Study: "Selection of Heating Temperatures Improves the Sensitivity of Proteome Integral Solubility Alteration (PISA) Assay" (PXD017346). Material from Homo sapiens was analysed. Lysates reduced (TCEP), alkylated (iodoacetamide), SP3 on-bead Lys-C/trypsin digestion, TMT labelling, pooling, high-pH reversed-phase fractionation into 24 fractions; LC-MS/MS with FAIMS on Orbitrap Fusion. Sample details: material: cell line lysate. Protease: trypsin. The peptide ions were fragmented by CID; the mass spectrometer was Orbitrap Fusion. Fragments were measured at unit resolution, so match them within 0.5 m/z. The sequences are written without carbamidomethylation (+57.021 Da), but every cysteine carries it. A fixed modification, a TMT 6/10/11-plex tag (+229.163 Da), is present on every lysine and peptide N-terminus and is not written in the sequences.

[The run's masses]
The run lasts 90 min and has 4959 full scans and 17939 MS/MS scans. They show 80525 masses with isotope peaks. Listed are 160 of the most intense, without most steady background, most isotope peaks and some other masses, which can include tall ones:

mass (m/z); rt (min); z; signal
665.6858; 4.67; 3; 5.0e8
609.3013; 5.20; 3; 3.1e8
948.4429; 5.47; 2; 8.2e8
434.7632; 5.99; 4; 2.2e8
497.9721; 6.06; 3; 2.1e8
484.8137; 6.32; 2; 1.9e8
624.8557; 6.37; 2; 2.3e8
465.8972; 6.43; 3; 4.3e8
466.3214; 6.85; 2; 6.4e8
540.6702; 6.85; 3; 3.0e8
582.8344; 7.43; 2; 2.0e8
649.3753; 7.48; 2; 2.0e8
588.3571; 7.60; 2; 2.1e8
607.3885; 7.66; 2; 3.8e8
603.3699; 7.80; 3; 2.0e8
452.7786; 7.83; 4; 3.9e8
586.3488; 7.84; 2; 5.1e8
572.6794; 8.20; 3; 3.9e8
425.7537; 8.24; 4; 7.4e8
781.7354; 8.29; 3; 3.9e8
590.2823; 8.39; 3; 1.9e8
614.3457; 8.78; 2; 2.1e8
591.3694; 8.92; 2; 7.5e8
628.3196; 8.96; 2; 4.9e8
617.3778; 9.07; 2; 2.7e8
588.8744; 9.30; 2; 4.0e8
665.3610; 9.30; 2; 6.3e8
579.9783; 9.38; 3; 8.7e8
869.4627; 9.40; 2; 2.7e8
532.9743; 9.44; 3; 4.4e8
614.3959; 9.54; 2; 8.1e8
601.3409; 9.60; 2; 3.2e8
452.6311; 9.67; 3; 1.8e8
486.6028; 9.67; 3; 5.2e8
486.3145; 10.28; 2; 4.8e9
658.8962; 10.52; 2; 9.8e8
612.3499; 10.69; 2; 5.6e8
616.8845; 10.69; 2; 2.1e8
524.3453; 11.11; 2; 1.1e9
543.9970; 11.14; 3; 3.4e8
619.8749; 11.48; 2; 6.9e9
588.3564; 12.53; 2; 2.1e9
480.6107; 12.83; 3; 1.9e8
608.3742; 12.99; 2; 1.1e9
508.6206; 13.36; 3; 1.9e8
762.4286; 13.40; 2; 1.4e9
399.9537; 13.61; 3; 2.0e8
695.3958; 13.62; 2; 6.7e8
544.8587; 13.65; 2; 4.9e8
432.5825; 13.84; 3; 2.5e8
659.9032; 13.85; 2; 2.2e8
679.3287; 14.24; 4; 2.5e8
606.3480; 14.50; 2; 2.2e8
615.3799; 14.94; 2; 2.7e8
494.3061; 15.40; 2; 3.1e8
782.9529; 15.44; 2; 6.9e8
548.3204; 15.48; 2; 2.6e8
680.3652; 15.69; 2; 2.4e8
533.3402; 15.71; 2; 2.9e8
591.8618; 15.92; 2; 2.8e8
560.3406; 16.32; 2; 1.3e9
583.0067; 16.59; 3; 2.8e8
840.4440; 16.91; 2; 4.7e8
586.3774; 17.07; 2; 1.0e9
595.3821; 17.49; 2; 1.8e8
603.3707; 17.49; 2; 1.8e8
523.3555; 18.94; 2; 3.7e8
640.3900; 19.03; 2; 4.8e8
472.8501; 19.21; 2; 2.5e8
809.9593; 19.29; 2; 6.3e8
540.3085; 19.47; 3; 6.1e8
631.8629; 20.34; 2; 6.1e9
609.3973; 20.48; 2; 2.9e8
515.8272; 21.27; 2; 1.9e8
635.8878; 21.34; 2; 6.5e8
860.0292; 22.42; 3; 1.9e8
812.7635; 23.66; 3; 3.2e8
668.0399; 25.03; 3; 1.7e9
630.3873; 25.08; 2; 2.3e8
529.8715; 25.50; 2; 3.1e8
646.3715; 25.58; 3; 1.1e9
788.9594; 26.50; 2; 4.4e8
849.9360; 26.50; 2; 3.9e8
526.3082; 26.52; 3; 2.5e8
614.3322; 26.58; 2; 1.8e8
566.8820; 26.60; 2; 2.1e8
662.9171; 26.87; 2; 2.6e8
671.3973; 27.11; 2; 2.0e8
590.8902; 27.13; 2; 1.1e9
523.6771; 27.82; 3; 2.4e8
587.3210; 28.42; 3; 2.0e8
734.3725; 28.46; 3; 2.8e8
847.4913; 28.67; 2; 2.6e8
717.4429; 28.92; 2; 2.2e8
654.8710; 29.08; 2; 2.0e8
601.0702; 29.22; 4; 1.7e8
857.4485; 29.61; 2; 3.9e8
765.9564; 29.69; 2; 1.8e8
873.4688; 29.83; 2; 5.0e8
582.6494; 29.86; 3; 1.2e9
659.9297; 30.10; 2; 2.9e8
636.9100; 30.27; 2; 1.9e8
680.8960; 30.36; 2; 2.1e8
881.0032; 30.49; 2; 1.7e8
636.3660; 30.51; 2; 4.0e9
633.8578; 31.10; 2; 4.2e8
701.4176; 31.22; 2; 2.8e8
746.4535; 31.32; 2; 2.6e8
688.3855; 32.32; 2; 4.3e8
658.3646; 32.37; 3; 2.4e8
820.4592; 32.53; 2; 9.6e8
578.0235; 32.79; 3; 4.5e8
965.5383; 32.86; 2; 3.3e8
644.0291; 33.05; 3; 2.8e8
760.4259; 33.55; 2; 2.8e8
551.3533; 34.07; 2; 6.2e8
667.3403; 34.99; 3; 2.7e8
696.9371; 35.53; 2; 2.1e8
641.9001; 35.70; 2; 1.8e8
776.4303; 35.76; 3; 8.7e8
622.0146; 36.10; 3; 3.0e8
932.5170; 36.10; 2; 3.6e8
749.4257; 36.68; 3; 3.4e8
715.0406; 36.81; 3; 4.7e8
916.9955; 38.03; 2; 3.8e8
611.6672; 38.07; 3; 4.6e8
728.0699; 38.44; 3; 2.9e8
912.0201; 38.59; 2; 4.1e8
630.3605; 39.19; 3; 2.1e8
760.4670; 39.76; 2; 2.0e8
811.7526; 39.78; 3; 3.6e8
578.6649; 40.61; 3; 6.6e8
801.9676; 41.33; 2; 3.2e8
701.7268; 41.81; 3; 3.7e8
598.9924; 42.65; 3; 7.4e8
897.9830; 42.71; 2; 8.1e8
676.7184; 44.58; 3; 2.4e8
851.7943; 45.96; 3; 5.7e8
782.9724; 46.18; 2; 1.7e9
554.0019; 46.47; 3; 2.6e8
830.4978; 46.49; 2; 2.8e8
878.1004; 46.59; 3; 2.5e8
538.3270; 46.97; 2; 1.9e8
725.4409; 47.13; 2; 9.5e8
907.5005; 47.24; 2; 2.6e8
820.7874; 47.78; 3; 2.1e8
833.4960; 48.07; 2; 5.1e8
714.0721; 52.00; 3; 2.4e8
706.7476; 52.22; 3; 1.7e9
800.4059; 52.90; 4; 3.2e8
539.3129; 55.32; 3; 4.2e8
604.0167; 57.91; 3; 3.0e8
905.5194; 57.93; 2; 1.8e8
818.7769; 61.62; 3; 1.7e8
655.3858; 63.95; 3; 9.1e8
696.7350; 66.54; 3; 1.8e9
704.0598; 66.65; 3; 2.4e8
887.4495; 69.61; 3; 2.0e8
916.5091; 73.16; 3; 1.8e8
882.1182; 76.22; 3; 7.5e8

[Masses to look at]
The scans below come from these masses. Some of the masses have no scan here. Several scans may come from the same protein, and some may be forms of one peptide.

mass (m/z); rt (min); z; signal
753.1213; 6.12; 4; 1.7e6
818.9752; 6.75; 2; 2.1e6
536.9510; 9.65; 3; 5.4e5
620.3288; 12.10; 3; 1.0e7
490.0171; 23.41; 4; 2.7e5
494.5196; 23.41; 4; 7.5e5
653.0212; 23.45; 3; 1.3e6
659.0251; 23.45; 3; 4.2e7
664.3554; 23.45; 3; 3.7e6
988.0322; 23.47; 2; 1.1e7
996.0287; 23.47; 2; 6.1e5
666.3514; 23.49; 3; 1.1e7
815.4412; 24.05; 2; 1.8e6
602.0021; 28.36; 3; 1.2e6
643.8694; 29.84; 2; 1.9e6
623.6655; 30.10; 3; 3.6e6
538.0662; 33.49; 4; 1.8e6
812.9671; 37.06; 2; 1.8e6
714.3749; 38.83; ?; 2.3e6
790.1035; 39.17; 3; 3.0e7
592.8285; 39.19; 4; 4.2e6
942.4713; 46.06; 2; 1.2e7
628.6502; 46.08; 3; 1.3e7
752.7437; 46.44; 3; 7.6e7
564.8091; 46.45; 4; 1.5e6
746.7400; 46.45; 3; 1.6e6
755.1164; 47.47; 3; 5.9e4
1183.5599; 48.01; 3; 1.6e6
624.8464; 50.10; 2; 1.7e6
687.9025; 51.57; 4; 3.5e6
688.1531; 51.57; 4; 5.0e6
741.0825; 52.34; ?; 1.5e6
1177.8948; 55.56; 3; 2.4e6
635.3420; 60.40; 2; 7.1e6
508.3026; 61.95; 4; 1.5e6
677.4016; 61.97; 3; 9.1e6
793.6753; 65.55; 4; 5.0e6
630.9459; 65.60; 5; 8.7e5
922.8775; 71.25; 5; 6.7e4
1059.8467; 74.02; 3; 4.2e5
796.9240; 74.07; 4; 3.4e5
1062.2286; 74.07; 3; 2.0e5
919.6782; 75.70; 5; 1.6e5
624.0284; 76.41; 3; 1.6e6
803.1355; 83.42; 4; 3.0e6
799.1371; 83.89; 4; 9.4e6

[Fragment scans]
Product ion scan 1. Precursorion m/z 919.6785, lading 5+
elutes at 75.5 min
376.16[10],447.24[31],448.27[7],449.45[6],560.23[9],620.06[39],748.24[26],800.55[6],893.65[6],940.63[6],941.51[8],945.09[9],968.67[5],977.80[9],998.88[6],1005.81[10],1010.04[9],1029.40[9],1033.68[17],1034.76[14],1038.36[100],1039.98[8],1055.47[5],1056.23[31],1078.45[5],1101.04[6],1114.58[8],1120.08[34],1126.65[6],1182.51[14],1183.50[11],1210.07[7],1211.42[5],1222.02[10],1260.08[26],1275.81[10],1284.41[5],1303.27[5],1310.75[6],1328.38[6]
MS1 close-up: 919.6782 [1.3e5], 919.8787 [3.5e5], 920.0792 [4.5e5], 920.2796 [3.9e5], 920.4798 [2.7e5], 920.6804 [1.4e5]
Marked peaks: 620.06 -> b10++; 447.24 -> y2; 1182.51 -> b21++; 376.16 -> y1; 560.23 -> y3; 448.27 -> y2 isotope; 968.67 -> b7
First choice: QNLLQAAGNVGQASGELLQQIGESDTDPHFQDALMQLAK
Match probability: 60%
Source protein: Talin-1 (TLN1, Q9Y490), if the peptide is right

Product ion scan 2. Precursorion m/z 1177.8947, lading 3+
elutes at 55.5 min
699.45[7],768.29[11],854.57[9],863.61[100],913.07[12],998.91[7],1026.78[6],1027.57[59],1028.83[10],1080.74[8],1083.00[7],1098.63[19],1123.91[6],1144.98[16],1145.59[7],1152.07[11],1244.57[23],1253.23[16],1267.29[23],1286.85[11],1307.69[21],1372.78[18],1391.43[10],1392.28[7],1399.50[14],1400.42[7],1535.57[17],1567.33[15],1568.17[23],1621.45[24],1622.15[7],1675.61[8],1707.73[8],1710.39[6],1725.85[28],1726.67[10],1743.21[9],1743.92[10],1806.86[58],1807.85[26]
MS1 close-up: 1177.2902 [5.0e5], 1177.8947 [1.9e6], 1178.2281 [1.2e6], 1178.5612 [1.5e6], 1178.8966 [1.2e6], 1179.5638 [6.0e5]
Marked peaks: 863.61 -> y13++; 1027.57 -> y6; 1806.86 -> b15; 1725.85 -> y13; 1807.85 -> b15 isotope; 1244.57 -> b10; 1098.63 -> y7; 1372.78 -> b11; 1144.98 -> y18++; 1253.23 -> b22++; 913.07 -> y14++; 1286.85 -> y9; 1152.07 -> b20++; 1726.67 -> y13 isotope; 854.57 -> b14++; 1080.74 -> y17++; 1707.73 -> b14; 998.91 -> y16++; 1145.59 -> b9
First choice: SPVDESGDEVQYGDVPVENGMAPFFEMK
Match probability: 90%
Source protein: Palladin (PALLD, Q8WX93)

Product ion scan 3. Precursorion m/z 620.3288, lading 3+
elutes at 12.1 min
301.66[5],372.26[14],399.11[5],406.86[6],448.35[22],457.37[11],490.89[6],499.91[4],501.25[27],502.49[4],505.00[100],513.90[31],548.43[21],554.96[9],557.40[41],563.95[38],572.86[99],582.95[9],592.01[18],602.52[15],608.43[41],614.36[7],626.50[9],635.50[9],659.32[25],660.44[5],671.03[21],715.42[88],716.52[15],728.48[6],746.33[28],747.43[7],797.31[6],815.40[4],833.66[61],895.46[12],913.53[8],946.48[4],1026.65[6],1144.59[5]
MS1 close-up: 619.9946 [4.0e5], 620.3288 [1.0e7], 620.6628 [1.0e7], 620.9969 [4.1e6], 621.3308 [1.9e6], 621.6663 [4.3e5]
Marked peaks: 505.00 -> b8-H2O++; 572.86 -> y11++; 715.42 -> b5; 557.40 -> b9++; 563.95 -> y11-H2O++; 513.90 -> b8++; 746.33 -> y7; 501.25 -> y4; 659.32 -> y6; 548.43 -> b9-H2O++; 671.03 -> b12-H2O++; 592.01 -> b10-H2O++; 716.52 -> b5 isotope; 372.26 -> y3; 895.46 -> b7-H2O; 457.37 -> b7++; 635.50 -> b11-H2O++; 913.53 -> b7; 747.43 -> y7 isotope; 614.36 -> precursor-H2O+++; 406.86 -> b6++; 1026.65 -> b8; 660.44 -> y6 isotope; 1144.59 -> y11; 301.66 -> b4++; 946.48 -> y9; 815.40 -> y8-H2O
First choice: SSTPLPTISSSAENT[-18.0106]R
Match probability: 40%
Also possible: SSTPLPTISS[-18.0106]SAENTR (prob. 25%); SSTPLPTISSS[-18.0106]AENTR (prob. 10%); SSTPLPTIS[-18.0106]SSAENTR (prob. 10%)
Too few site-determining ions to place the modification firmly.
Source protein: Lamina-associated polypeptide 2, isoform alpha (TMPO, P42166)

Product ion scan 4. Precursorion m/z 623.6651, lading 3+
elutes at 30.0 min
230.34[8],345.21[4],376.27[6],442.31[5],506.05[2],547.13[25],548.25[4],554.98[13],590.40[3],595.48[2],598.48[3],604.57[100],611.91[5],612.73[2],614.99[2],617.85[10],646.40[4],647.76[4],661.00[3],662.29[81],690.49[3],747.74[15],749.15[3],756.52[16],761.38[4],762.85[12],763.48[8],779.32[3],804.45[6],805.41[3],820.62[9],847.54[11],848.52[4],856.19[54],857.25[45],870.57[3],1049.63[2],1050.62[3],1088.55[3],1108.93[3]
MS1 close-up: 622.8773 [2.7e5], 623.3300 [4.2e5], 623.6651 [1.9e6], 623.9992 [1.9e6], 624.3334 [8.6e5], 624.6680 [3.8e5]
Marked peaks: none made
First choice: not identified

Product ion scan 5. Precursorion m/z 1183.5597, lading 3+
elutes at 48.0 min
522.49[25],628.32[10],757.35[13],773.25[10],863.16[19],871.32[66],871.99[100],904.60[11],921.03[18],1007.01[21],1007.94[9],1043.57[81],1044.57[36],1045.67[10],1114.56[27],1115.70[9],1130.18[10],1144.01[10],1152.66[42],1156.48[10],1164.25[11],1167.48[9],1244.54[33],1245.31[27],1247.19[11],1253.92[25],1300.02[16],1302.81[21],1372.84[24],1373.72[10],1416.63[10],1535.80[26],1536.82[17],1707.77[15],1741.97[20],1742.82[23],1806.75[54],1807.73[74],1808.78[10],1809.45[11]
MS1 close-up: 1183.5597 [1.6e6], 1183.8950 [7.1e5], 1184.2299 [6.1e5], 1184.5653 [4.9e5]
Marked peaks: 1043.57 -> y6; 1807.73 -> b15 isotope; 871.32 -> y13++; 1806.75 -> b15; 1152.66 -> y18++; 1044.57 -> y6 isotope; 1244.54 -> b10; 1114.56 -> y7; 1535.80 -> b12; 522.49 -> y6++; 1372.84 -> b11; 1742.82 -> y13 isotope; 1302.81 -> y9; 1007.01 -> y16++; 1741.97 -> y13; 921.03 -> y14++; 1536.82 -> b12 isotope; 1707.77 -> b14; 757.35 -> b5; 1373.72 -> b11 isotope; 628.32 -> b4; 1416.63 -> y10; 1115.70 -> y7 isotope
First choice: SPVDESGDEVQYGDVPVENGMAPFFEM[+15.9949]K at M+1
Match probability: 85%
Source protein: Palladin (PALLD, Q8WX93)

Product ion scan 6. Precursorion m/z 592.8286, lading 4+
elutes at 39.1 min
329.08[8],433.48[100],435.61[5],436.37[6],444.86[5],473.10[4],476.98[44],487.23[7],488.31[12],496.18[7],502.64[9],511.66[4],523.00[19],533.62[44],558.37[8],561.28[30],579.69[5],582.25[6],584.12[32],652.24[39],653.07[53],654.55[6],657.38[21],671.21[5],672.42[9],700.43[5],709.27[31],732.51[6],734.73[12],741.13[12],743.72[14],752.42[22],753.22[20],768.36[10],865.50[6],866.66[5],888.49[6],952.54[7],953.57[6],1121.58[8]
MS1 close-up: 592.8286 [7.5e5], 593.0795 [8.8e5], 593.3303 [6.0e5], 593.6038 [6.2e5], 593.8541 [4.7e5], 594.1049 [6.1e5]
Marked peaks: 433.48 -> y8++; 476.98 -> y9++; 533.62 -> y10++; 652.24 -> b10++; 709.27 -> b11++; 752.42 -> b12++; 743.72 -> b12-H2O++; 741.13 -> y14++; 488.31 -> b7++; 768.36 -> y7; 672.42 -> b4; 558.37 -> y5; 952.54 -> y9; 487.23 -> y4; 888.49 -> b6; 865.50 -> y8; 671.21 -> y6
First choice: ALEESESSQLISPPLAQAIR
Match probability: 90%
Source protein: Lamina-associated polypeptide 2, isoform alpha (TMPO, P42166)

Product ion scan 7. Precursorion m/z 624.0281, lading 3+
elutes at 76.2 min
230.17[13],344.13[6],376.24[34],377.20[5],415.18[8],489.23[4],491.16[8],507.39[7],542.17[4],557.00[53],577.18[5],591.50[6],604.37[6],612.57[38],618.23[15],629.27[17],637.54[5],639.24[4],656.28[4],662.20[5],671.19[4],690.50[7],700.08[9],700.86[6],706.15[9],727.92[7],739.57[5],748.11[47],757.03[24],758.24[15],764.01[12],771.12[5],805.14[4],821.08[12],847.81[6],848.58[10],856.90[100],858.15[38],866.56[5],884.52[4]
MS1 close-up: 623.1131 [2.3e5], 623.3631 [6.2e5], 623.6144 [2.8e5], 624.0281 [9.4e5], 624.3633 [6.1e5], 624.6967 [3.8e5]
Marked peaks: none made
First choice: unknown

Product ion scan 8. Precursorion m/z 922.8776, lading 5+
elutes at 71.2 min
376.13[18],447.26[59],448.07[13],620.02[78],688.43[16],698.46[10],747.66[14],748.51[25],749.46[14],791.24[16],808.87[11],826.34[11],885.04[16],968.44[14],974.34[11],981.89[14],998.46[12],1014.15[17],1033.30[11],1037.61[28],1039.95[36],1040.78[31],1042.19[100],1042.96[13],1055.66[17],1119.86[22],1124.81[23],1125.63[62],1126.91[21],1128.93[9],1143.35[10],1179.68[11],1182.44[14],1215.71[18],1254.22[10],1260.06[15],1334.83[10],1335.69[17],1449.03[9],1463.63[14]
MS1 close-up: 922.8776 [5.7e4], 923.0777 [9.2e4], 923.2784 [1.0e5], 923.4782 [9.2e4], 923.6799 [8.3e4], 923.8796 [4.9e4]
Marked peaks: 620.02 -> b10++; 1125.63 -> b20++; 447.26 -> y2; 1039.95 -> y26+++; 376.13 -> y1; 688.43 -> y4; 1182.44 -> b21++; 968.44 -> b7; 448.07 -> y2 isotope; 826.34 -> b5; 698.46 -> b4
First choice: QNLLQAAGNVGQASGELLQQIGESDTDPHFQDALM[+15.9949]QLAK
Match probability: 60%
Source protein: Talin-1 (TLN1, Q9Y490), if the peptide is right

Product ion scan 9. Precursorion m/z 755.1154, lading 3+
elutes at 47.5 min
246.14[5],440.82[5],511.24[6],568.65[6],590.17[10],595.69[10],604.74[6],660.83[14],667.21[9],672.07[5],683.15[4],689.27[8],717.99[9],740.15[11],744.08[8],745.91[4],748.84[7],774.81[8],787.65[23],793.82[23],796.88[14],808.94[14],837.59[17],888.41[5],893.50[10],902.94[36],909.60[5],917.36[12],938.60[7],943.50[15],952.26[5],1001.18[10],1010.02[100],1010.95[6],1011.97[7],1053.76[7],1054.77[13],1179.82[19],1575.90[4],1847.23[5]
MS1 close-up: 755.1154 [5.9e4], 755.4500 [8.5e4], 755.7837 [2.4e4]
Marked peaks: 1010.02 -> b17++; 902.94 -> b15++; 787.65 -> b13-H2O++; 943.50 -> y9; 796.88 -> b13++; 660.83 -> b10++; 917.36 -> y17++; 893.50 -> b15-H2O++; 595.69 -> b9-H2O++ or b9-NH3++; 689.27 -> b11++; 568.65 -> b8++; 604.74 -> b9++; 909.60 -> b6; 952.26 -> b16++; 246.14 -> y2; 745.91 -> b12++
First choice: SIPRPEVQALGLTVLVDAR
Match probability: 99%
Source protein: Puratrophin-1 (PLEKHG4, Q58EX7)

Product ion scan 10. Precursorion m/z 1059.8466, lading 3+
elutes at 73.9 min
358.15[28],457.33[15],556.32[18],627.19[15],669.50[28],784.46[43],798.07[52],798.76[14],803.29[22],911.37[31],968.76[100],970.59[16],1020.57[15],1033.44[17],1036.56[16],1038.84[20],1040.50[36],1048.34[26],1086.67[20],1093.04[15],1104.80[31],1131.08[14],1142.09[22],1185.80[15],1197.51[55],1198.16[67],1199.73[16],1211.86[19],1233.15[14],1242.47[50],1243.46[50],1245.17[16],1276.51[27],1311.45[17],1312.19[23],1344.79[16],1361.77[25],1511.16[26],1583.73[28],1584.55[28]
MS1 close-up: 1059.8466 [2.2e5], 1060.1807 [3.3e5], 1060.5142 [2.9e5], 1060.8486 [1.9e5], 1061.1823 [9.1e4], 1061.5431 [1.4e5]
Marked peaks: 968.76 -> b15++; 1197.51 -> y21++; 798.07 -> b12++; 1242.47 -> y11; 784.46 -> b5; 1104.80 -> y19++; 911.37 -> b14++; 669.50 -> b4; 1584.55 -> y14 isotope; 358.15 -> b1; 1583.73 -> y14; 1276.51 -> b21++; 1211.86 -> b20++; 556.32 -> b3; 1311.45 -> y23++; 1344.79 -> b10; 970.59 -> b7; 457.33 -> b2; 627.19 -> y5
First choice: QVVIDGETCLLDILDTAGQEEYSAMR + a sodium ion in place of a proton (+21.982 Da) (site open)
Match probability: 40%
Source protein: GTPase NRas (NRAS, P01111) (or a close relative), if the peptide is right

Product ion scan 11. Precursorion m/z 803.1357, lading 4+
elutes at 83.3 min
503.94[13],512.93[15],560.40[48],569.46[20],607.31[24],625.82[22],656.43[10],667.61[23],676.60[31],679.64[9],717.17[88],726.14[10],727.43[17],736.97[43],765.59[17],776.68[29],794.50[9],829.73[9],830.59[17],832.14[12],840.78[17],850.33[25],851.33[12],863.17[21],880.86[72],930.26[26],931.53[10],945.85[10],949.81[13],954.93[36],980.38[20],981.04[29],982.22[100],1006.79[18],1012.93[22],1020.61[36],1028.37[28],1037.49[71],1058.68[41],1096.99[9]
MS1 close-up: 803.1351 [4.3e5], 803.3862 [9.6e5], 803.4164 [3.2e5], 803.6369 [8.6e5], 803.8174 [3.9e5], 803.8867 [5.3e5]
Marked peaks: 880.86 -> y16++; 954.93 -> b15++; 930.26 -> y17++; 850.33 -> y8; 607.31 -> y5; 980.38 -> y18++; 840.78 -> b13++; 765.59 -> y14++; 851.33 -> y8 isotope; 829.73 -> y15++
First choice: YDQATDTILTVTENIFSSMGDAGEM[+15.9949]VR
Match probability: 90%
Source protein: Talin-1 (TLN1, Q9Y490)

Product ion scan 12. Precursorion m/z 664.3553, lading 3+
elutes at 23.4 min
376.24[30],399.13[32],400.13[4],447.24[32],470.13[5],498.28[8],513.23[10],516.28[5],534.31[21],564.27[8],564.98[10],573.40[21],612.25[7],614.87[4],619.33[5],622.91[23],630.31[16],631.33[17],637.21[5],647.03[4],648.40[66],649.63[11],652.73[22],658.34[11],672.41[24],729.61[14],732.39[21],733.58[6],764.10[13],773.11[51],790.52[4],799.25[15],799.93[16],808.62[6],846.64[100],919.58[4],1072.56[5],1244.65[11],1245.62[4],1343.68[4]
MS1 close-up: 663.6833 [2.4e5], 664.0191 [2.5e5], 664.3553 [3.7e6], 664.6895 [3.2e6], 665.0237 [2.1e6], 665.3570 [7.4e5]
Marked peaks: 648.40 -> y4; 773.11 -> b12++; 447.24 -> y2; 376.24 -> y1; 672.41 -> b10++; 622.91 -> b9++; 732.39 -> b4; 534.31 -> y3; 573.40 -> y9++; 631.33 -> y4-NH3; 630.31 -> y10++ or y4-H2O; 729.61 -> b11++; 764.10 -> b12-H2O++; 658.34 -> precursor-H2O+++; 1244.65 -> b9; 564.27 -> y9-H2O++; 733.58 -> b4 isotope; 1072.56 -> b7; 619.33 -> b3; 1245.62 -> b9 isotope; 1343.68 -> b10; 919.58 -> y7
First choice: EM[+15.9949]ILNPEGDVNSAK
Match probability: 99%
Source protein: RNA-binding protein 12 (RBM12, Q9NTZ6)

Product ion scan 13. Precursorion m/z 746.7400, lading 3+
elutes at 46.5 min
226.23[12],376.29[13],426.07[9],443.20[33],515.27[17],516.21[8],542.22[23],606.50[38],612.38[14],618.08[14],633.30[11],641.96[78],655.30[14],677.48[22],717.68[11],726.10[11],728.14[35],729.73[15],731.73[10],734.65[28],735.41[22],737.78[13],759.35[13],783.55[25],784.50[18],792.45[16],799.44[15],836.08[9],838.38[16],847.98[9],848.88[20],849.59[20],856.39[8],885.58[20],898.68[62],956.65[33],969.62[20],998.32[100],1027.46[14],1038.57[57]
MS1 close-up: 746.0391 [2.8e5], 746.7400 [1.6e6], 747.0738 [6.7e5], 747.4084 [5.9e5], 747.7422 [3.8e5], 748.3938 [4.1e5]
Marked peaks: 998.32 -> b18++; 641.96 -> b11++; 898.68 -> b16++; 606.50 -> b10++; 728.14 -> b13++; 443.20 -> y4; 956.65 -> y9; 783.55 -> b14-H2O++; 542.22 -> y5; 677.48 -> b12++; 969.62 -> b8; 885.58 -> y8; 848.88 -> b15++; 838.38 -> b7-H2O; 792.45 -> b14++; 799.44 -> b6; 1027.46 -> y10; 655.30 -> y6; 856.39 -> b7
First choice: LNEAAAGLNQAATELVQAS[-18.0106]R
Match probability: 85%
Source protein: Talin-1 (TLN1, Q9Y490)

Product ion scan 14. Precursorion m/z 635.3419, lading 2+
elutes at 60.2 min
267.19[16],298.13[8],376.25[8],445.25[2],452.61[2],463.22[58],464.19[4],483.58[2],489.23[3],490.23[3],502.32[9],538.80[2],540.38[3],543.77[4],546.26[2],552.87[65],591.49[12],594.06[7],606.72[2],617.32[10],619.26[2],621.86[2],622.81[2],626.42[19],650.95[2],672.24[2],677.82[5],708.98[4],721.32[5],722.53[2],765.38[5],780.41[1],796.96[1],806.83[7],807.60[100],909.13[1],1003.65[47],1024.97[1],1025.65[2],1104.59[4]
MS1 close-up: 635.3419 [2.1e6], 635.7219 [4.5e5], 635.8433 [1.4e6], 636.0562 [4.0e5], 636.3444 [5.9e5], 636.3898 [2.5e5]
Marked peaks: 807.60 -> b5; 463.22 -> y4; 1003.65 -> b7; 626.42 -> precursor-H2O++; 267.19 -> y2; 591.49 -> a3; 464.19 -> y4 isotope; 1104.59 -> b8; 490.23 -> b2; 445.25 -> y4-H2O; 619.26 -> b3
First choice: IFEGMPVTF
Match probability: 99%
Source protein: Palladin (PALLD, Q8WX93)

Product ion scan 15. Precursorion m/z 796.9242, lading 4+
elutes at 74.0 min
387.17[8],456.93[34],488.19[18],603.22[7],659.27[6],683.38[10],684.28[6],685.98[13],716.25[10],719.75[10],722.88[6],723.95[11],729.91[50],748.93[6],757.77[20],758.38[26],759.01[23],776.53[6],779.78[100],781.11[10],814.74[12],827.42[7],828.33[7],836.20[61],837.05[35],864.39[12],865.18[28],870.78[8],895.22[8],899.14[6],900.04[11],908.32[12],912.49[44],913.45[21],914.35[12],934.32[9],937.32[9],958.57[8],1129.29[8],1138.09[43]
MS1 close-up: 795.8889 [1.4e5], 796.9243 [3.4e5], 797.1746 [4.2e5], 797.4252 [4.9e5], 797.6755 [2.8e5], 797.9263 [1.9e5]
Marked peaks: 836.20 -> b13++; 912.49 -> y8; 456.93 -> y8++; 913.45 -> y8 isotope; 757.77 -> y14++; 488.19 -> y4; 685.98 -> y12++; 814.74 -> y15++; 864.39 -> b14++; 908.32 -> b15++; 683.38 -> b4; 716.25 -> y6; 870.78 -> y16++; 958.57 -> b6; 387.17 -> y3; 748.93 -> y14-H2O++; 899.14 -> b15-H2O++; 722.88 -> b11++
First choice: LLVQFQDEGGQLLGSPFDVPVDITPDR
Match probability: 90%
Source protein: Notchless protein homolog 1 (NLE1, Q9NVX2)

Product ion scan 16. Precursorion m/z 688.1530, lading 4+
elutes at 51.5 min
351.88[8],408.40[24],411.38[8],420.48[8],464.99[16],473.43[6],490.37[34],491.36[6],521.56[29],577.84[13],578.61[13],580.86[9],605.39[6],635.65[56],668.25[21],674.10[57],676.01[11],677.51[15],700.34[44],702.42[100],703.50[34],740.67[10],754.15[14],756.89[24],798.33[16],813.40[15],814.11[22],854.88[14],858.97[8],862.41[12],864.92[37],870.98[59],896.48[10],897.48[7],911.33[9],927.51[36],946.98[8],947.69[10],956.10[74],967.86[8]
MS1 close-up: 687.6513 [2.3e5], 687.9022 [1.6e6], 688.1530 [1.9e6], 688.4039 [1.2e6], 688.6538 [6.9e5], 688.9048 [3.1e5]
Marked peaks: 702.42 -> y4; 956.10 -> b13++; 870.98 -> b11++; 635.65 -> b7++; 700.34 -> b8++; 927.51 -> b12++; 703.50 -> y4 isotope; 490.37 -> y2; 521.56 -> b5++; 408.40 -> b3++; 756.89 -> b9++; 464.99 -> b4++; 798.33 -> y12++; 813.40 -> b10++; 854.88 -> y13++; 577.84 -> b6++; 896.48 -> y6; 967.86 -> y15++; 351.88 -> y4++; 420.48 -> y5++; 897.48 -> y6 isotope; 473.43 -> y2-NH3; 491.36 -> y2 isotope; 605.39 -> y3
First choice: KVEIIIDELNN[+0.9840]LGHPDNK
Match probability: 35%
Also possible: KVEIIIDELNNLGHPDNK at M+1 (prob. 25%); KVEIIIDELN[+0.9840]NLGHPDNK (prob. 25%)
Deamidation and a 13C precursor both add about 1 Da.
Source protein: Isoform 2 of Mucosa-associated lymphoid tissue lymphoma translocation protein 1 (MALT1, Q9UDY8-2)

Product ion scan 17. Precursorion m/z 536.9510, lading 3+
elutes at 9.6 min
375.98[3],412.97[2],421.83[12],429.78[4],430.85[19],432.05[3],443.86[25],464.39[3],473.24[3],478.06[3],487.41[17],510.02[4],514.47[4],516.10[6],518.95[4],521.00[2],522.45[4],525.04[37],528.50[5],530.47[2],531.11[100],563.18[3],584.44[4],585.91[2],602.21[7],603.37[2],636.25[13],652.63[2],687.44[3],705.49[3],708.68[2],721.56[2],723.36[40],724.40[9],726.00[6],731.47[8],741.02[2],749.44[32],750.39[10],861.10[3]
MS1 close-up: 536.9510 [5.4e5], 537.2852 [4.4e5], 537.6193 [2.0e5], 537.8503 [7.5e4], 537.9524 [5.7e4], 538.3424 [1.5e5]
Marked peaks: 531.11 -> precursor-H2O+++; 723.36 -> y6; 749.44 -> b5; 443.86 -> b6++; 430.85 -> y7++; 487.41 -> b7++; 636.25 -> y5; 421.83 -> y7-H2O++; 750.39 -> b5 isotope; 724.40 -> y6 isotope; 602.21 -> b4; 603.37 -> b4 isotope
First choice: LASTFHSTSCLR
Match probability: 90%
Source protein: Ubiquitin-associated protein 1 (UBAP1, Q9NZ09)

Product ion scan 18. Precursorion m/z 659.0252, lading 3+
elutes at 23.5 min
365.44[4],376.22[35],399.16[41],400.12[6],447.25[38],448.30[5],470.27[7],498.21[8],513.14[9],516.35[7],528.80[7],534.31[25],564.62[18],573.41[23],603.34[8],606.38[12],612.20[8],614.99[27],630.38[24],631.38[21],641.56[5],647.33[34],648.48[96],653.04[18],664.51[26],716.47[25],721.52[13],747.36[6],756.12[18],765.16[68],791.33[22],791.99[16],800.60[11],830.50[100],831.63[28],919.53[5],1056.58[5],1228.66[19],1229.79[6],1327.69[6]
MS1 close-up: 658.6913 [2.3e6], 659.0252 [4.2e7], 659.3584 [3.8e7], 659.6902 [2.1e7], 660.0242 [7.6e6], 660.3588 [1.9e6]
Compared with scan 12, this peptide measures about 15.99 Da lighter. The peaks in common include scan 12's y1, y2, y3, y4, y7 and y9++. Moved by the same mass, divided by the ion's charge: that scan's b3 to 603.34, b4 to 716.47, b7 to 1056.58, b9 to 1228.66, b9++ to 614.99.
Marked peaks: 830.50 -> b5; 648.48 -> y4; 765.16 -> b12++; 447.25 -> y2; 376.22 -> y1; 831.63 -> b5 isotope; 614.99 -> b9++; 664.51 -> b10++; 716.47 -> b4; 534.31 -> y3; 630.38 -> y10++ or y4-H2O; 573.41 -> y9++; 791.33 -> b13-H2O++; 1228.66 -> b9; 756.12 -> b12-H2O++; 653.04 -> precursor-H2O+++; 564.62 -> y9-H2O++; 721.52 -> b11++; 800.60 -> b13++; 603.34 -> b3; 528.80 -> b7++; 747.36 -> y5; 1229.79 -> b9 isotope; 1327.69 -> b10; 1056.58 -> b7; 919.53 -> y7; 448.30 -> y2 isotope
First choice: EMILNPEGDVNSAK
Match probability: 99%
Source protein: RNA-binding protein 12 (RBM12, Q9NTZ6)

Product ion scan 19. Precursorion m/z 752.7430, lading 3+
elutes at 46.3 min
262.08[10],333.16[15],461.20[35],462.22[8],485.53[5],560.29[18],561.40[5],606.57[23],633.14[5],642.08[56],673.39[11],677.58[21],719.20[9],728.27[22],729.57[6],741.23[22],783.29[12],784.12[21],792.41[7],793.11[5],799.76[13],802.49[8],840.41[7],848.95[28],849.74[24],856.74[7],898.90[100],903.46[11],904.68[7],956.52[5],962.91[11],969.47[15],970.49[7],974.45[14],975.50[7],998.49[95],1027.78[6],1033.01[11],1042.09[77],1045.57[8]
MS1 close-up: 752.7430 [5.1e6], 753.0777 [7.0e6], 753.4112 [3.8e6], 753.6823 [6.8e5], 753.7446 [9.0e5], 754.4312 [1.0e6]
Relative to scan 13, this peptide measures about 18.01 Da heavier. Recurring here: scan 13's b8, b10++, b11++, b12++, b14++, b15++, b16++ and b18++. Moved by the same mass: that scan's y4 to 461.20, y5 to 560.29, y6 to 673.39, y8 to 903.46, y9 to 974.45.
Marked peaks: 898.90 -> b16++; 998.49 -> b18++; 642.08 -> b11++; 461.20 -> y4; 848.95 -> b15++; 606.57 -> b10++; 728.27 -> b5 or b13++; 677.58 -> b12++; 560.29 -> y5; 333.16 -> y3; 969.47 -> b8; 974.45 -> y9; 783.29 -> b14-H2O++; 962.91 -> b17++; 673.39 -> y6; 903.46 -> y8; 1033.01 -> b19-H2O++ or b19-NH3++; 262.08 -> y2; 802.49 -> y7; 462.22 -> y4 isotope; 1045.57 -> y10; 792.41 -> b14++; 970.49 -> b8 isotope; 975.50 -> y9 isotope; 729.57 -> y14++; 561.40 -> y5 isotope; 956.52 -> y9-H2O
First choice: LNEAAAGLNQAATELVQASR
Match probability: 99%
Source protein: Talin-1 (TLN1, Q9Y490)

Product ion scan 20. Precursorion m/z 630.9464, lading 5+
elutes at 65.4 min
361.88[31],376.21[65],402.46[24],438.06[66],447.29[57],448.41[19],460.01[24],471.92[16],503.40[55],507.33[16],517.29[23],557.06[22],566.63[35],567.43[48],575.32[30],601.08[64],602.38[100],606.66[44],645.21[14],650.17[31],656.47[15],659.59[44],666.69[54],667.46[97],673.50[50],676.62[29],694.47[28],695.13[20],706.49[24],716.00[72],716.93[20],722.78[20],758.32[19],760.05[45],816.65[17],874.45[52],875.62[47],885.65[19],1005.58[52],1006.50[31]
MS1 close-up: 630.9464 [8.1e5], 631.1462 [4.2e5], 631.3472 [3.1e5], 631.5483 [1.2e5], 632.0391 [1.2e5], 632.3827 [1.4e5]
Marked peaks: 602.38 -> y9++; 376.21 -> y1; 447.29 -> y2; 874.45 -> b6; 1005.58 -> b7; 760.05 -> y12++; 1006.50 -> b7 isotope; 361.88 -> y4++; 575.32 -> y3; 460.01 -> y6++; 517.29 -> y7++; 758.32 -> b13-H2O++ or b13-NH3++; 448.41 -> y2 isotope; 816.65 -> b14++; 656.47 -> b4
First choice: VIDVFAMPQSGTGVSVEAVDPVFQAK at M+1
Match probability: 99%
Source protein: 26S proteasome non-ATPase regulatory subunit 14 (PSMD14, O00487)

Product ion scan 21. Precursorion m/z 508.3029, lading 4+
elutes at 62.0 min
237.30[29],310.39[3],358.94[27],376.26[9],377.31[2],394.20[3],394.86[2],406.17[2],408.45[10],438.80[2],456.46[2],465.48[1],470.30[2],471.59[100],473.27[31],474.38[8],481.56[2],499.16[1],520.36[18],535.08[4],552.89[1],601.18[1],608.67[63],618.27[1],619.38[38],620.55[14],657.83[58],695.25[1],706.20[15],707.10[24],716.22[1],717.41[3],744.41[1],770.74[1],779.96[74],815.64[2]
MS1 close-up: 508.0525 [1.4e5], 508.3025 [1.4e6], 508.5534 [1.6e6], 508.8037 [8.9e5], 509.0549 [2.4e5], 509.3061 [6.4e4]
Marked peaks: 471.59 -> y10+++; 608.67 -> y8++; 657.83 -> y9++ or b9++; 619.38 -> b3; 473.27 -> y2; 237.30 -> y2++; 520.36 -> y11+++; 706.20 -> b10++ or y10++; 620.55 -> b3 isotope; 408.45 -> b5++; 376.26 -> y1; 474.38 -> y2 isotope; 535.08 -> y7++; 717.41 -> y4; 406.17 -> y8+++; 377.31 -> y1 isotope
First choice: ELFPVFTHLPFPK
Match probability: 99%
Source protein: Bombesin receptor-activated protein C6orf89 (C6orf89, Q6UWU4)

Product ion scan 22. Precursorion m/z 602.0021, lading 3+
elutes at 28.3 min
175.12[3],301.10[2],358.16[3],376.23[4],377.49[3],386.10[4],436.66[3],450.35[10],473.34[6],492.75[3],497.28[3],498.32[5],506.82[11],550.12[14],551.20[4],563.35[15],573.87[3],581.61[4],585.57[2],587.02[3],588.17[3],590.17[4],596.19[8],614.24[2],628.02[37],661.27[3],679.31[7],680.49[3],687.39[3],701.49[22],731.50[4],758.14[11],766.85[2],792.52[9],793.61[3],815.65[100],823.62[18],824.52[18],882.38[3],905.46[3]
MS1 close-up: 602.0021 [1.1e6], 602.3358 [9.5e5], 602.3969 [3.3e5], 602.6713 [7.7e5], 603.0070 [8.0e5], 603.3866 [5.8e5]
Marked peaks: 815.65 -> b11++; 628.02 -> b8++; 701.49 -> b9++; 563.35 -> b7++; 550.12 -> y4; 758.14 -> b10++; 506.82 -> b6++; 450.35 -> b5++; 792.52 -> y6; 679.31 -> y5; 551.20 -> y4 isotope; 793.61 -> y6 isotope; 175.12 -> y1; 905.46 -> y7; 358.16 -> b1; 497.28 -> b2-NH3; 680.49 -> y5 isotope; 661.27 -> y5-H2O; 882.38 -> b5-NH3
First choice: QREQQLLEFLDR
Match probability: 99%
Source protein: Tetratricopeptide repeat protein 5 (TTC5, Q8N0Z6)

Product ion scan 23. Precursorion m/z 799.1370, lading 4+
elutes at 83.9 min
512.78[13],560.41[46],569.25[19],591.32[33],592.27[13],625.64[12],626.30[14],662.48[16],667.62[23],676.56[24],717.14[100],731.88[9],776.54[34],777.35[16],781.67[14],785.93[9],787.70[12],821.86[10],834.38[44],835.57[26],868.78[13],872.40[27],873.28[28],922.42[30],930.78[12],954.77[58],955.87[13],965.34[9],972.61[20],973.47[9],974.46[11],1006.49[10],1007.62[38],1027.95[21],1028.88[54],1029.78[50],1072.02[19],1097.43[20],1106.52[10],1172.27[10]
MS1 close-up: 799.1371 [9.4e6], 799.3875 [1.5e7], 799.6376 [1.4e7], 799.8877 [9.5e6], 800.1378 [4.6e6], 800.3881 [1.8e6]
Compared with scan 11, the neutral mass is about 15.99 Da lighter. The peaks in common include scan 11's b15++. Shifted by that mass, divided by the ion's charge: scan 11's y5 to 591.32, y8 to 834.38, y15++ to 821.86, y16++ to 872.40, y17++ to 922.42.
Marked peaks: 954.77 -> b15++; 1028.88 -> y19++; 834.38 -> y8; 776.54 -> b12++; 591.32 -> y5; 922.42 -> y17++; 872.40 -> y16++; 835.57 -> y8 isotope; 1027.95 -> b16++; 972.61 -> y18++; 1072.02 -> b17++; 662.48 -> y6; 592.27 -> y5 isotope; 821.86 -> y15++; 1006.49 -> b7-H2O; 965.34 -> y9
First choice: YDQATDTILTVTENIFSSMGDAGEMVR
Match probability: 90%
Source protein: Talin-1 (TLN1, Q9Y490)

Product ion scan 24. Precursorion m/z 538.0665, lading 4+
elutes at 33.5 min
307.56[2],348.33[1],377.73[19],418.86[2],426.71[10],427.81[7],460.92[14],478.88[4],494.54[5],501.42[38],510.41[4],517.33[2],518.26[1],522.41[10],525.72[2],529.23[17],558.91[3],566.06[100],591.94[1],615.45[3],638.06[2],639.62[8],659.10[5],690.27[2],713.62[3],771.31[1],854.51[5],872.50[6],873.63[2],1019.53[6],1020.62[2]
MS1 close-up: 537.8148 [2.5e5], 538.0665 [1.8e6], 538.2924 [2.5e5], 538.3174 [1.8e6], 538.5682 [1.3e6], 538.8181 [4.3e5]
Marked peaks: 566.06 -> y8++; 501.42 -> b7-H2O++; 377.73 -> y8+++; 460.92 -> y6++; 426.71 -> y9+++; 639.62 -> y9++; 872.50 -> b6; 1019.53 -> b7; 854.51 -> b6-H2O; 510.41 -> b7++; 615.45 -> b9++; 558.91 -> b8++; 1020.62 -> b7 isotope; 873.63 -> b6 isotope
First choice: LPDDTTFPLPPPRPK
Match probability: 90%
Source protein: ADP-ribosylation factor-binding protein GGA1 (GGA1, Q9UJY5)

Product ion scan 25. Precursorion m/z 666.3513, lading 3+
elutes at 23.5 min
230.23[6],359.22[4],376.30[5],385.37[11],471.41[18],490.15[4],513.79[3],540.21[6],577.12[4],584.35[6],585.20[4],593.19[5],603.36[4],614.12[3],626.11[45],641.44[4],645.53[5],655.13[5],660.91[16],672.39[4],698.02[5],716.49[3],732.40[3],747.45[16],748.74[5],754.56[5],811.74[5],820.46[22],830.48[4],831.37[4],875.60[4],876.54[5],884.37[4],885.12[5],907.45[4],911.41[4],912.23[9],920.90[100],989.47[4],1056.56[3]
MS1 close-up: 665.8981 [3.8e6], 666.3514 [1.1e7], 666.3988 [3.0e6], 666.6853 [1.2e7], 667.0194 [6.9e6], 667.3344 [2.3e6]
Compared with scan 18, this peptide measures about 21.98 Da heavier. Shared peaks include that scan's b3, b4, b5, b7, y1 and y5. Shifted by that mass, divided by the ion's charge: scan 18's b9++ to 626.11, b11++ to 732.40, y9++ to 584.35.
Marked peaks: 626.11 -> b9++; 471.41 -> y7++; 747.45 -> y5; 584.35 -> y9++; 376.30 -> y1; 698.02 -> y11++; 754.56 -> y12++; 830.48 -> b5; 884.37 -> y6; 490.15 -> b2; 603.36 -> b3; 641.44 -> y10++; 716.49 -> b4; 1056.56 -> b7; 732.40 -> b11++
First choice: EMILNPEGDVNSAK, carrying a sodium ion in place of a proton (+21.982 Da) at an undetermined site
Match probability: 90%
Source protein: RNA-binding protein 12 (RBM12, Q9NTZ6)

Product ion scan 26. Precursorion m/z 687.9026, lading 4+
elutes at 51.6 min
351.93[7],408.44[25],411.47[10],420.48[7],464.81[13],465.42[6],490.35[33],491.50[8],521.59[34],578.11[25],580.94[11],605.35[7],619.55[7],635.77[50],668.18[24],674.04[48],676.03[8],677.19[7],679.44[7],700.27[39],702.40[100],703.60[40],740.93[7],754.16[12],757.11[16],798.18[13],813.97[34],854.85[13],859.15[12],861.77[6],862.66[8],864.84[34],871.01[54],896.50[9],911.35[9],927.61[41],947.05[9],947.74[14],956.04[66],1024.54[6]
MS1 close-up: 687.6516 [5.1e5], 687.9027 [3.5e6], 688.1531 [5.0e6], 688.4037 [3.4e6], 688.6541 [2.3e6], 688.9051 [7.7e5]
Marked peaks: 702.40 -> y4; 956.04 -> b13++; 871.01 -> b11++; 635.77 -> b7++; 703.60 -> y4 isotope; 700.27 -> b8++; 813.97 -> b10++; 521.59 -> b5++; 490.35 -> y2; 408.44 -> b3++; 578.11 -> b6++; 798.18 -> y12++; 854.85 -> y13++; 464.81 -> b4++; 754.16 -> b16+++; 911.35 -> y14++; 896.50 -> y6; 947.05 -> b13-NH3++ or b13-H2O++; 676.03 -> y10++; 491.50 -> y2 isotope; 351.93 -> y4++; 619.55 -> y9++; 605.35 -> y3; 420.48 -> y5++
First choice: KVEIIIDELNNLGHPDNK
Match probability: 99%
Source protein: Isoform 2 of Mucosa-associated lymphoid tissue lymphoma translocation protein 1 (MALT1, Q9UDY8-2)

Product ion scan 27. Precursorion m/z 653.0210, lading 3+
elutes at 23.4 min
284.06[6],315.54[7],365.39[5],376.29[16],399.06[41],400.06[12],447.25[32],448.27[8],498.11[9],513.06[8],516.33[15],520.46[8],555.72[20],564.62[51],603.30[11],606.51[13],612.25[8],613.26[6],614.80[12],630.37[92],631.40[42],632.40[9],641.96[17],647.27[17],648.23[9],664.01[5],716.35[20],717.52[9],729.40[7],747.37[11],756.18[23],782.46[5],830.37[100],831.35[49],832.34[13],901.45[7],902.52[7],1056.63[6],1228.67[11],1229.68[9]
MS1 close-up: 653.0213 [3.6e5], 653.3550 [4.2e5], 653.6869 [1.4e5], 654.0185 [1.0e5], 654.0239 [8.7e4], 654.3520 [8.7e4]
Against scan 18, this peptide measures about 18.01 Da lighter. Shared peaks include scan 18's b3, b4, b5, b7, b9, b9++, y1 and y2. Shifted by that mass, divided by the ion's charge: that scan's b12++ to 756.18, y3 to 516.33, y4 to 630.37, y5 to 729.40, y7 to 901.45.
Marked peaks: 830.37 -> b5; 630.37 -> y4; 564.62 -> y9++; 831.35 -> b5 isotope; 631.40 -> y4 isotope; 447.25 -> y2; 756.18 -> b12++; 555.72 -> y9-NH3++ or y9-H2O++; 716.35 -> b4; 647.27 -> precursor-H2O+++; 376.29 -> y1; 516.33 -> y3; 614.80 -> b9++; 747.37 -> b12-H2O++ or b12-NH3++; 1228.67 -> b9; 603.30 -> b3; 1229.68 -> b9 isotope; 717.52 -> b4 isotope; 612.25 -> y10-H2O++ or y4-H2O; 448.27 -> y2 isotope; 901.45 -> y7; 729.40 -> y5; 315.54 -> y4++; 1056.63 -> b7; 365.39 -> y5++; 782.46 -> b13-H2O++
First choice: EMILNPEGDVNS[-18.0106]AK
Match probability: 90%
Source protein: RNA-binding protein 12 (RBM12, Q9NTZ6)

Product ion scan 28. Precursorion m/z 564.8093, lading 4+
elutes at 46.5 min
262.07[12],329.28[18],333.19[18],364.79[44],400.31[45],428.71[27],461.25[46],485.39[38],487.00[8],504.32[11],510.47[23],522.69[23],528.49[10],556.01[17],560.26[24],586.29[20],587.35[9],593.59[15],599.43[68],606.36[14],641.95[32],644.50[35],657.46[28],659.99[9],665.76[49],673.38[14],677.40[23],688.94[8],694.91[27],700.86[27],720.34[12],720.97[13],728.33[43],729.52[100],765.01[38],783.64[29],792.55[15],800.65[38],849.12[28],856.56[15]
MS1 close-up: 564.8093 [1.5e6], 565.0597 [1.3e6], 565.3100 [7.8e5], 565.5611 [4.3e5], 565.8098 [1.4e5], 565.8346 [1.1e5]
The same neutral mass as scan 19, at another charge and at about the same time. Shared peaks include scan 19's b14++, b15++, y2, y3, y4, y5, y6 and y14++.
Marked peaks: 729.52 -> y14++; 461.25 -> y4; 728.33 -> b5 or b13++; 765.01 -> y15++; 800.65 -> y16++; 644.50 -> y12++; 641.95 -> b11++; 657.46 -> b4; 849.12 -> b15++; 700.86 -> y13++; 560.26 -> y5; 677.40 -> b12++; 586.29 -> b3; 333.19 -> y3; 792.55 -> b14++; 856.56 -> b7; 673.38 -> y6; 606.36 -> b10++; 262.07 -> y2
First choice: LNEAAAGLNQAATELVQASR
Match probability: 99%
Source protein: Talin-1 (TLN1, Q9Y490)

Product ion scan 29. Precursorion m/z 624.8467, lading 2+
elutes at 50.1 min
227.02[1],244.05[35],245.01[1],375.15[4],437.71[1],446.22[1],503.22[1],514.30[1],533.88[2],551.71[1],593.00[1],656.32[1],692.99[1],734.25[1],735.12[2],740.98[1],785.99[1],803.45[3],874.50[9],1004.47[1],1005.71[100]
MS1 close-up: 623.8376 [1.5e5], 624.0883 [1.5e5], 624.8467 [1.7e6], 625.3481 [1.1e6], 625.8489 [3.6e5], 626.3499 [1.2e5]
Marked peaks: 1005.71 -> b7; 244.05 -> y2; 874.50 -> b6; 375.15 -> y3; 803.45 -> b5
First choice: VIDVFAMPQ
Match probability: 99%
Source protein: 26S proteasome non-ATPase regulatory subunit 14 (PSMD14, O00487)

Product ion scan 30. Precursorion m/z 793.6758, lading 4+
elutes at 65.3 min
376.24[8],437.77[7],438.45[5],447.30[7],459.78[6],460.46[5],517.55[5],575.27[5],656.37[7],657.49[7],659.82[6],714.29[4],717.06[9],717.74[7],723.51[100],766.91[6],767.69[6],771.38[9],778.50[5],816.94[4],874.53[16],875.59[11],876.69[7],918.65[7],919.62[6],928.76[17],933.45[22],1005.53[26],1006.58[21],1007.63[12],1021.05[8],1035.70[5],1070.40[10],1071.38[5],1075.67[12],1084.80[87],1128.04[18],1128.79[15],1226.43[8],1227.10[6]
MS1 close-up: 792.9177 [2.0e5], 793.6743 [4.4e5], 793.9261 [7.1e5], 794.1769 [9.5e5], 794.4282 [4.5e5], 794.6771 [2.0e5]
Marked peaks: 1005.53 -> b7; 1006.58 -> b7 isotope; 1128.04 -> b20++; 874.53 -> b6; 875.59 -> b6 isotope; 1070.40 -> b19++; 771.38 -> y12++; 376.24 -> y1; 447.30 -> y2; 656.37 -> b4; 918.65 -> y6; 459.78 -> y6++; 766.91 -> b13++; 575.27 -> y3; 1035.70 -> y18++
First choice: VIDVFAMPQSGTGVSVEAVDPVFQAK and a sodium ion in place of a proton (+21.982 Da), position not fixed by the fragments
Match probability: 40%
Source protein: 26S proteasome non-ATPase regulatory subunit 14 (PSMD14, O00487), if the peptide is right

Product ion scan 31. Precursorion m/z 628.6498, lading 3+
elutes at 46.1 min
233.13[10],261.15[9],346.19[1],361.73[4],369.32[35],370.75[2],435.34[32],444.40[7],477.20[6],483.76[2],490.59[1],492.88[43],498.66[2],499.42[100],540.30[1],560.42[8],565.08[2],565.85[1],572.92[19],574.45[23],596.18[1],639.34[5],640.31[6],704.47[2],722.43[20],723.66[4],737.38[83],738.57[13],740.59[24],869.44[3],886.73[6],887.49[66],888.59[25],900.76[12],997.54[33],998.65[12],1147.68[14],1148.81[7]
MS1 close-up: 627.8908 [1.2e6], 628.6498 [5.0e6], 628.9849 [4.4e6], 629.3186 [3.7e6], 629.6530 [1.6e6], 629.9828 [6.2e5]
Marked peaks: 499.42 -> y8++; 737.38 -> y6; 887.49 -> b5; 492.88 -> b6++; 369.32 -> y6++; 997.54 -> y8; 888.59 -> b5 isotope; 740.59 -> b4; 574.45 -> b7++; 722.43 -> b4-H2O; 572.92 -> y9++; 1147.68 -> b7; 738.57 -> y6 isotope; 998.65 -> y8 isotope; 444.40 -> b5++; 1148.81 -> b7 isotope; 640.31 -> y5; 477.20 -> y4; 639.34 -> b3; 869.44 -> b5-H2O; 540.30 -> b2; 346.19 -> y3
First choice: YFVTFPYPYMNGR
Match probability: 99%
Source protein: Leucine--tRNA ligase, cytoplasmic (LARS1, Q9P2J5)

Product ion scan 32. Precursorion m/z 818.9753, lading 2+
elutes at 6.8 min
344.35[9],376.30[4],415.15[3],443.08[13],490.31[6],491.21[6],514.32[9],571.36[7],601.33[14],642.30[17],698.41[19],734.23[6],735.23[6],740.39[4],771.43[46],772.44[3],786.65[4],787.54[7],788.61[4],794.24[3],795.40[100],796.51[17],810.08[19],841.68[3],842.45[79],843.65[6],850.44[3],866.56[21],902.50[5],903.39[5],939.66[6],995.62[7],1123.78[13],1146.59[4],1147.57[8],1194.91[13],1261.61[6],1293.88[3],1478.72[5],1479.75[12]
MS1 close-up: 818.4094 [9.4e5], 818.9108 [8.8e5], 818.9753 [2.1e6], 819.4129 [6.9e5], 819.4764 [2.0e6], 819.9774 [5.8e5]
Marked peaks: 795.40 -> y5; 842.45 -> b7; 771.43 -> b6; 866.56 -> y6; 698.41 -> y4; 810.08 -> precursor-H2O++; 642.30 -> b5; 796.51 -> y5 isotope; 601.33 -> y3; 443.08 -> b2; 1194.91 -> y10; 1123.78 -> y9; 344.35 -> b1; 514.32 -> b3; 571.36 -> b4; 995.62 -> y7; 939.66 -> b8; 1261.61 -> b11; 376.30 -> y1; 1293.88 -> y11; 415.15 -> a2; 772.44 -> b6 isotope
First choice: NVAGAEAPPPQK
Match probability: 99%
Source protein: tRNA (guanine-N(7)-)-methyltransferase (METTL1, Q9UBP6)

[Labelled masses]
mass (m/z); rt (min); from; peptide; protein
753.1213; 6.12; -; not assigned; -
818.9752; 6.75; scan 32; NVAGAEAPPPQK; METTL1
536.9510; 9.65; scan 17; LASTFHSTSCLR; UBAP1
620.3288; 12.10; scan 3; SSTPLPTISSSAENT[-18.0106]R (site uncertain); TMPO
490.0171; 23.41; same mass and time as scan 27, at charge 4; EMILNPEGDVNS[-18.0106]AK; RBM12
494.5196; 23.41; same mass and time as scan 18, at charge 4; EMILNPEGDVNSAK; RBM12
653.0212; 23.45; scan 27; EMILNPEGDVNS[-18.0106]AK; RBM12
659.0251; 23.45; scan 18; EMILNPEGDVNSAK; RBM12
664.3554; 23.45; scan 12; EM[+15.9949]ILNPEGDVNSAK; RBM12
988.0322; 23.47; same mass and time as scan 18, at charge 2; EMILNPEGDVNSAK; RBM12
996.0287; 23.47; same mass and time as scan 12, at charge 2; EM[+15.9949]ILNPEGDVNSAK; RBM12
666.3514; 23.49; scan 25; EMILNPEGDVNSAK + a sodium ion in place of a proton (+21.982 Da) (site open); RBM12
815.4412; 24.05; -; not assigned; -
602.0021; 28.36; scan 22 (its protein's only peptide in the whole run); QREQQLLEFLDR; TTC5 (rests on one peptide)
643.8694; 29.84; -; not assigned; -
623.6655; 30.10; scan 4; not assigned; -
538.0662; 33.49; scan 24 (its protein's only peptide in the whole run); LPDDTTFPLPPPRPK; GGA1 (rests on one peptide)
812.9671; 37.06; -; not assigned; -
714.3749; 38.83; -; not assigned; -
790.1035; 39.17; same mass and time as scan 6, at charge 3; ALEESESSQLISPPLAQAIR; TMPO
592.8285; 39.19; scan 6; ALEESESSQLISPPLAQAIR; TMPO
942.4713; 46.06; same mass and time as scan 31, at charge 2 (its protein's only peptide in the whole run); YFVTFPYPYMNGR; LARS1 (rests on one peptide)
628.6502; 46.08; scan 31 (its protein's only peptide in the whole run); YFVTFPYPYMNGR; LARS1 (rests on one peptide)
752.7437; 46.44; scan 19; LNEAAAGLNQAATELVQASR; TLN1
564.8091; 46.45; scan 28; LNEAAAGLNQAATELVQASR; TLN1
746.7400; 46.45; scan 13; LNEAAAGLNQAATELVQAS[-18.0106]R; TLN1
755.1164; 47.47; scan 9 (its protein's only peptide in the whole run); SIPRPEVQALGLTVLVDAR; PLEKHG4 (rests on one peptide)
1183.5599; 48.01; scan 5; SPVDESGDEVQYGDVPVENGMAPFFEM[+15.9949]K at M+1; PALLD
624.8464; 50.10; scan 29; VIDVFAMPQ; PSMD14
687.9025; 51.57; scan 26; KVEIIIDELNNLGHPDNK; MALT1
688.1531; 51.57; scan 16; KVEIIIDELNN[+0.9840]LGHPDNK (uncertain); MALT1
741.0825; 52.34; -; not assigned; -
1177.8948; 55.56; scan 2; SPVDESGDEVQYGDVPVENGMAPFFEMK; PALLD
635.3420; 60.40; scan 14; IFEGMPVTF; PALLD
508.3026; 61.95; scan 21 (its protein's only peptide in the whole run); ELFPVFTHLPFPK; C6orf89 (rests on one peptide)
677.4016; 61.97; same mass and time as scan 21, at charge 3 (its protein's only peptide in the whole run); ELFPVFTHLPFPK; C6orf89 (rests on one peptide)
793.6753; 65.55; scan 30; VIDVFAMPQSGTGVSVEAVDPVFQAK and a sodium ion in place of a proton (+21.982 Da), position not fixed by the fragments (only a guess); PSMD14, if the peptide is right
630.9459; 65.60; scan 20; VIDVFAMPQSGTGVSVEAVDPVFQAK at M+1; PSMD14
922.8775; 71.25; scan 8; QNLLQAAGNVGQASGELLQQIGESDTDPHFQDALM[+15.9949]QLAK (uncertain); TLN1, if the peptide is right
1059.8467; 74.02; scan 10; QVVIDGETCLLDILDTAGQEEYSAMR with a sodium ion in place of a proton (+21.982 Da) (unlocalised) (only a guess); NRAS (or a close relative), if the peptide is right
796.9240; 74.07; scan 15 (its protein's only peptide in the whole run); LLVQFQDEGGQLLGSPFDVPVDITPDR; NLE1 (rests on one peptide)
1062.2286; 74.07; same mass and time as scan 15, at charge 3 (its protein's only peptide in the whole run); LLVQFQDEGGQLLGSPFDVPVDITPDR; NLE1 (rests on one peptide)
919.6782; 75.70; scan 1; QNLLQAAGNVGQASGELLQQIGESDTDPHFQDALMQLAK (uncertain); TLN1, if the peptide is right
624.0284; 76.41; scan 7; not assigned; -
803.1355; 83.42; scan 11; YDQATDTILTVTENIFSSMGDAGEM[+15.9949]VR; TLN1
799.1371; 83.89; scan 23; YDQATDTILTVTENIFSSMGDAGEMVR; TLN1

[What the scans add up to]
- Scans 2, 5 and 14: 2 peptides of Palladin (PALLD, Q8WX93). These scans cover residues 979-1006 and 1012-1020 of its 1383 residues.
- Scans 3 and 6: 2 peptides of Lamina-associated polypeptide 2, isoform alpha (TMPO, P42166). These scans cover residues 158-173 and 359-378 of its 694 residues.
- Scans 11, 13, 19, 23 and 28: 2 peptides of Talin-1 (TLN1, Q9Y490). These scans cover residues 798-824 and 1242-1261 of its 2541 residues. Scans 1 and 8 may belong here too.
- Scans 20 and 29: 2 peptides of 26S proteasome non-ATPase regulatory subunit 14 (PSMD14, O00487). These scans cover residues 69-94 of its 310 residues. Scan 30 may belong here too.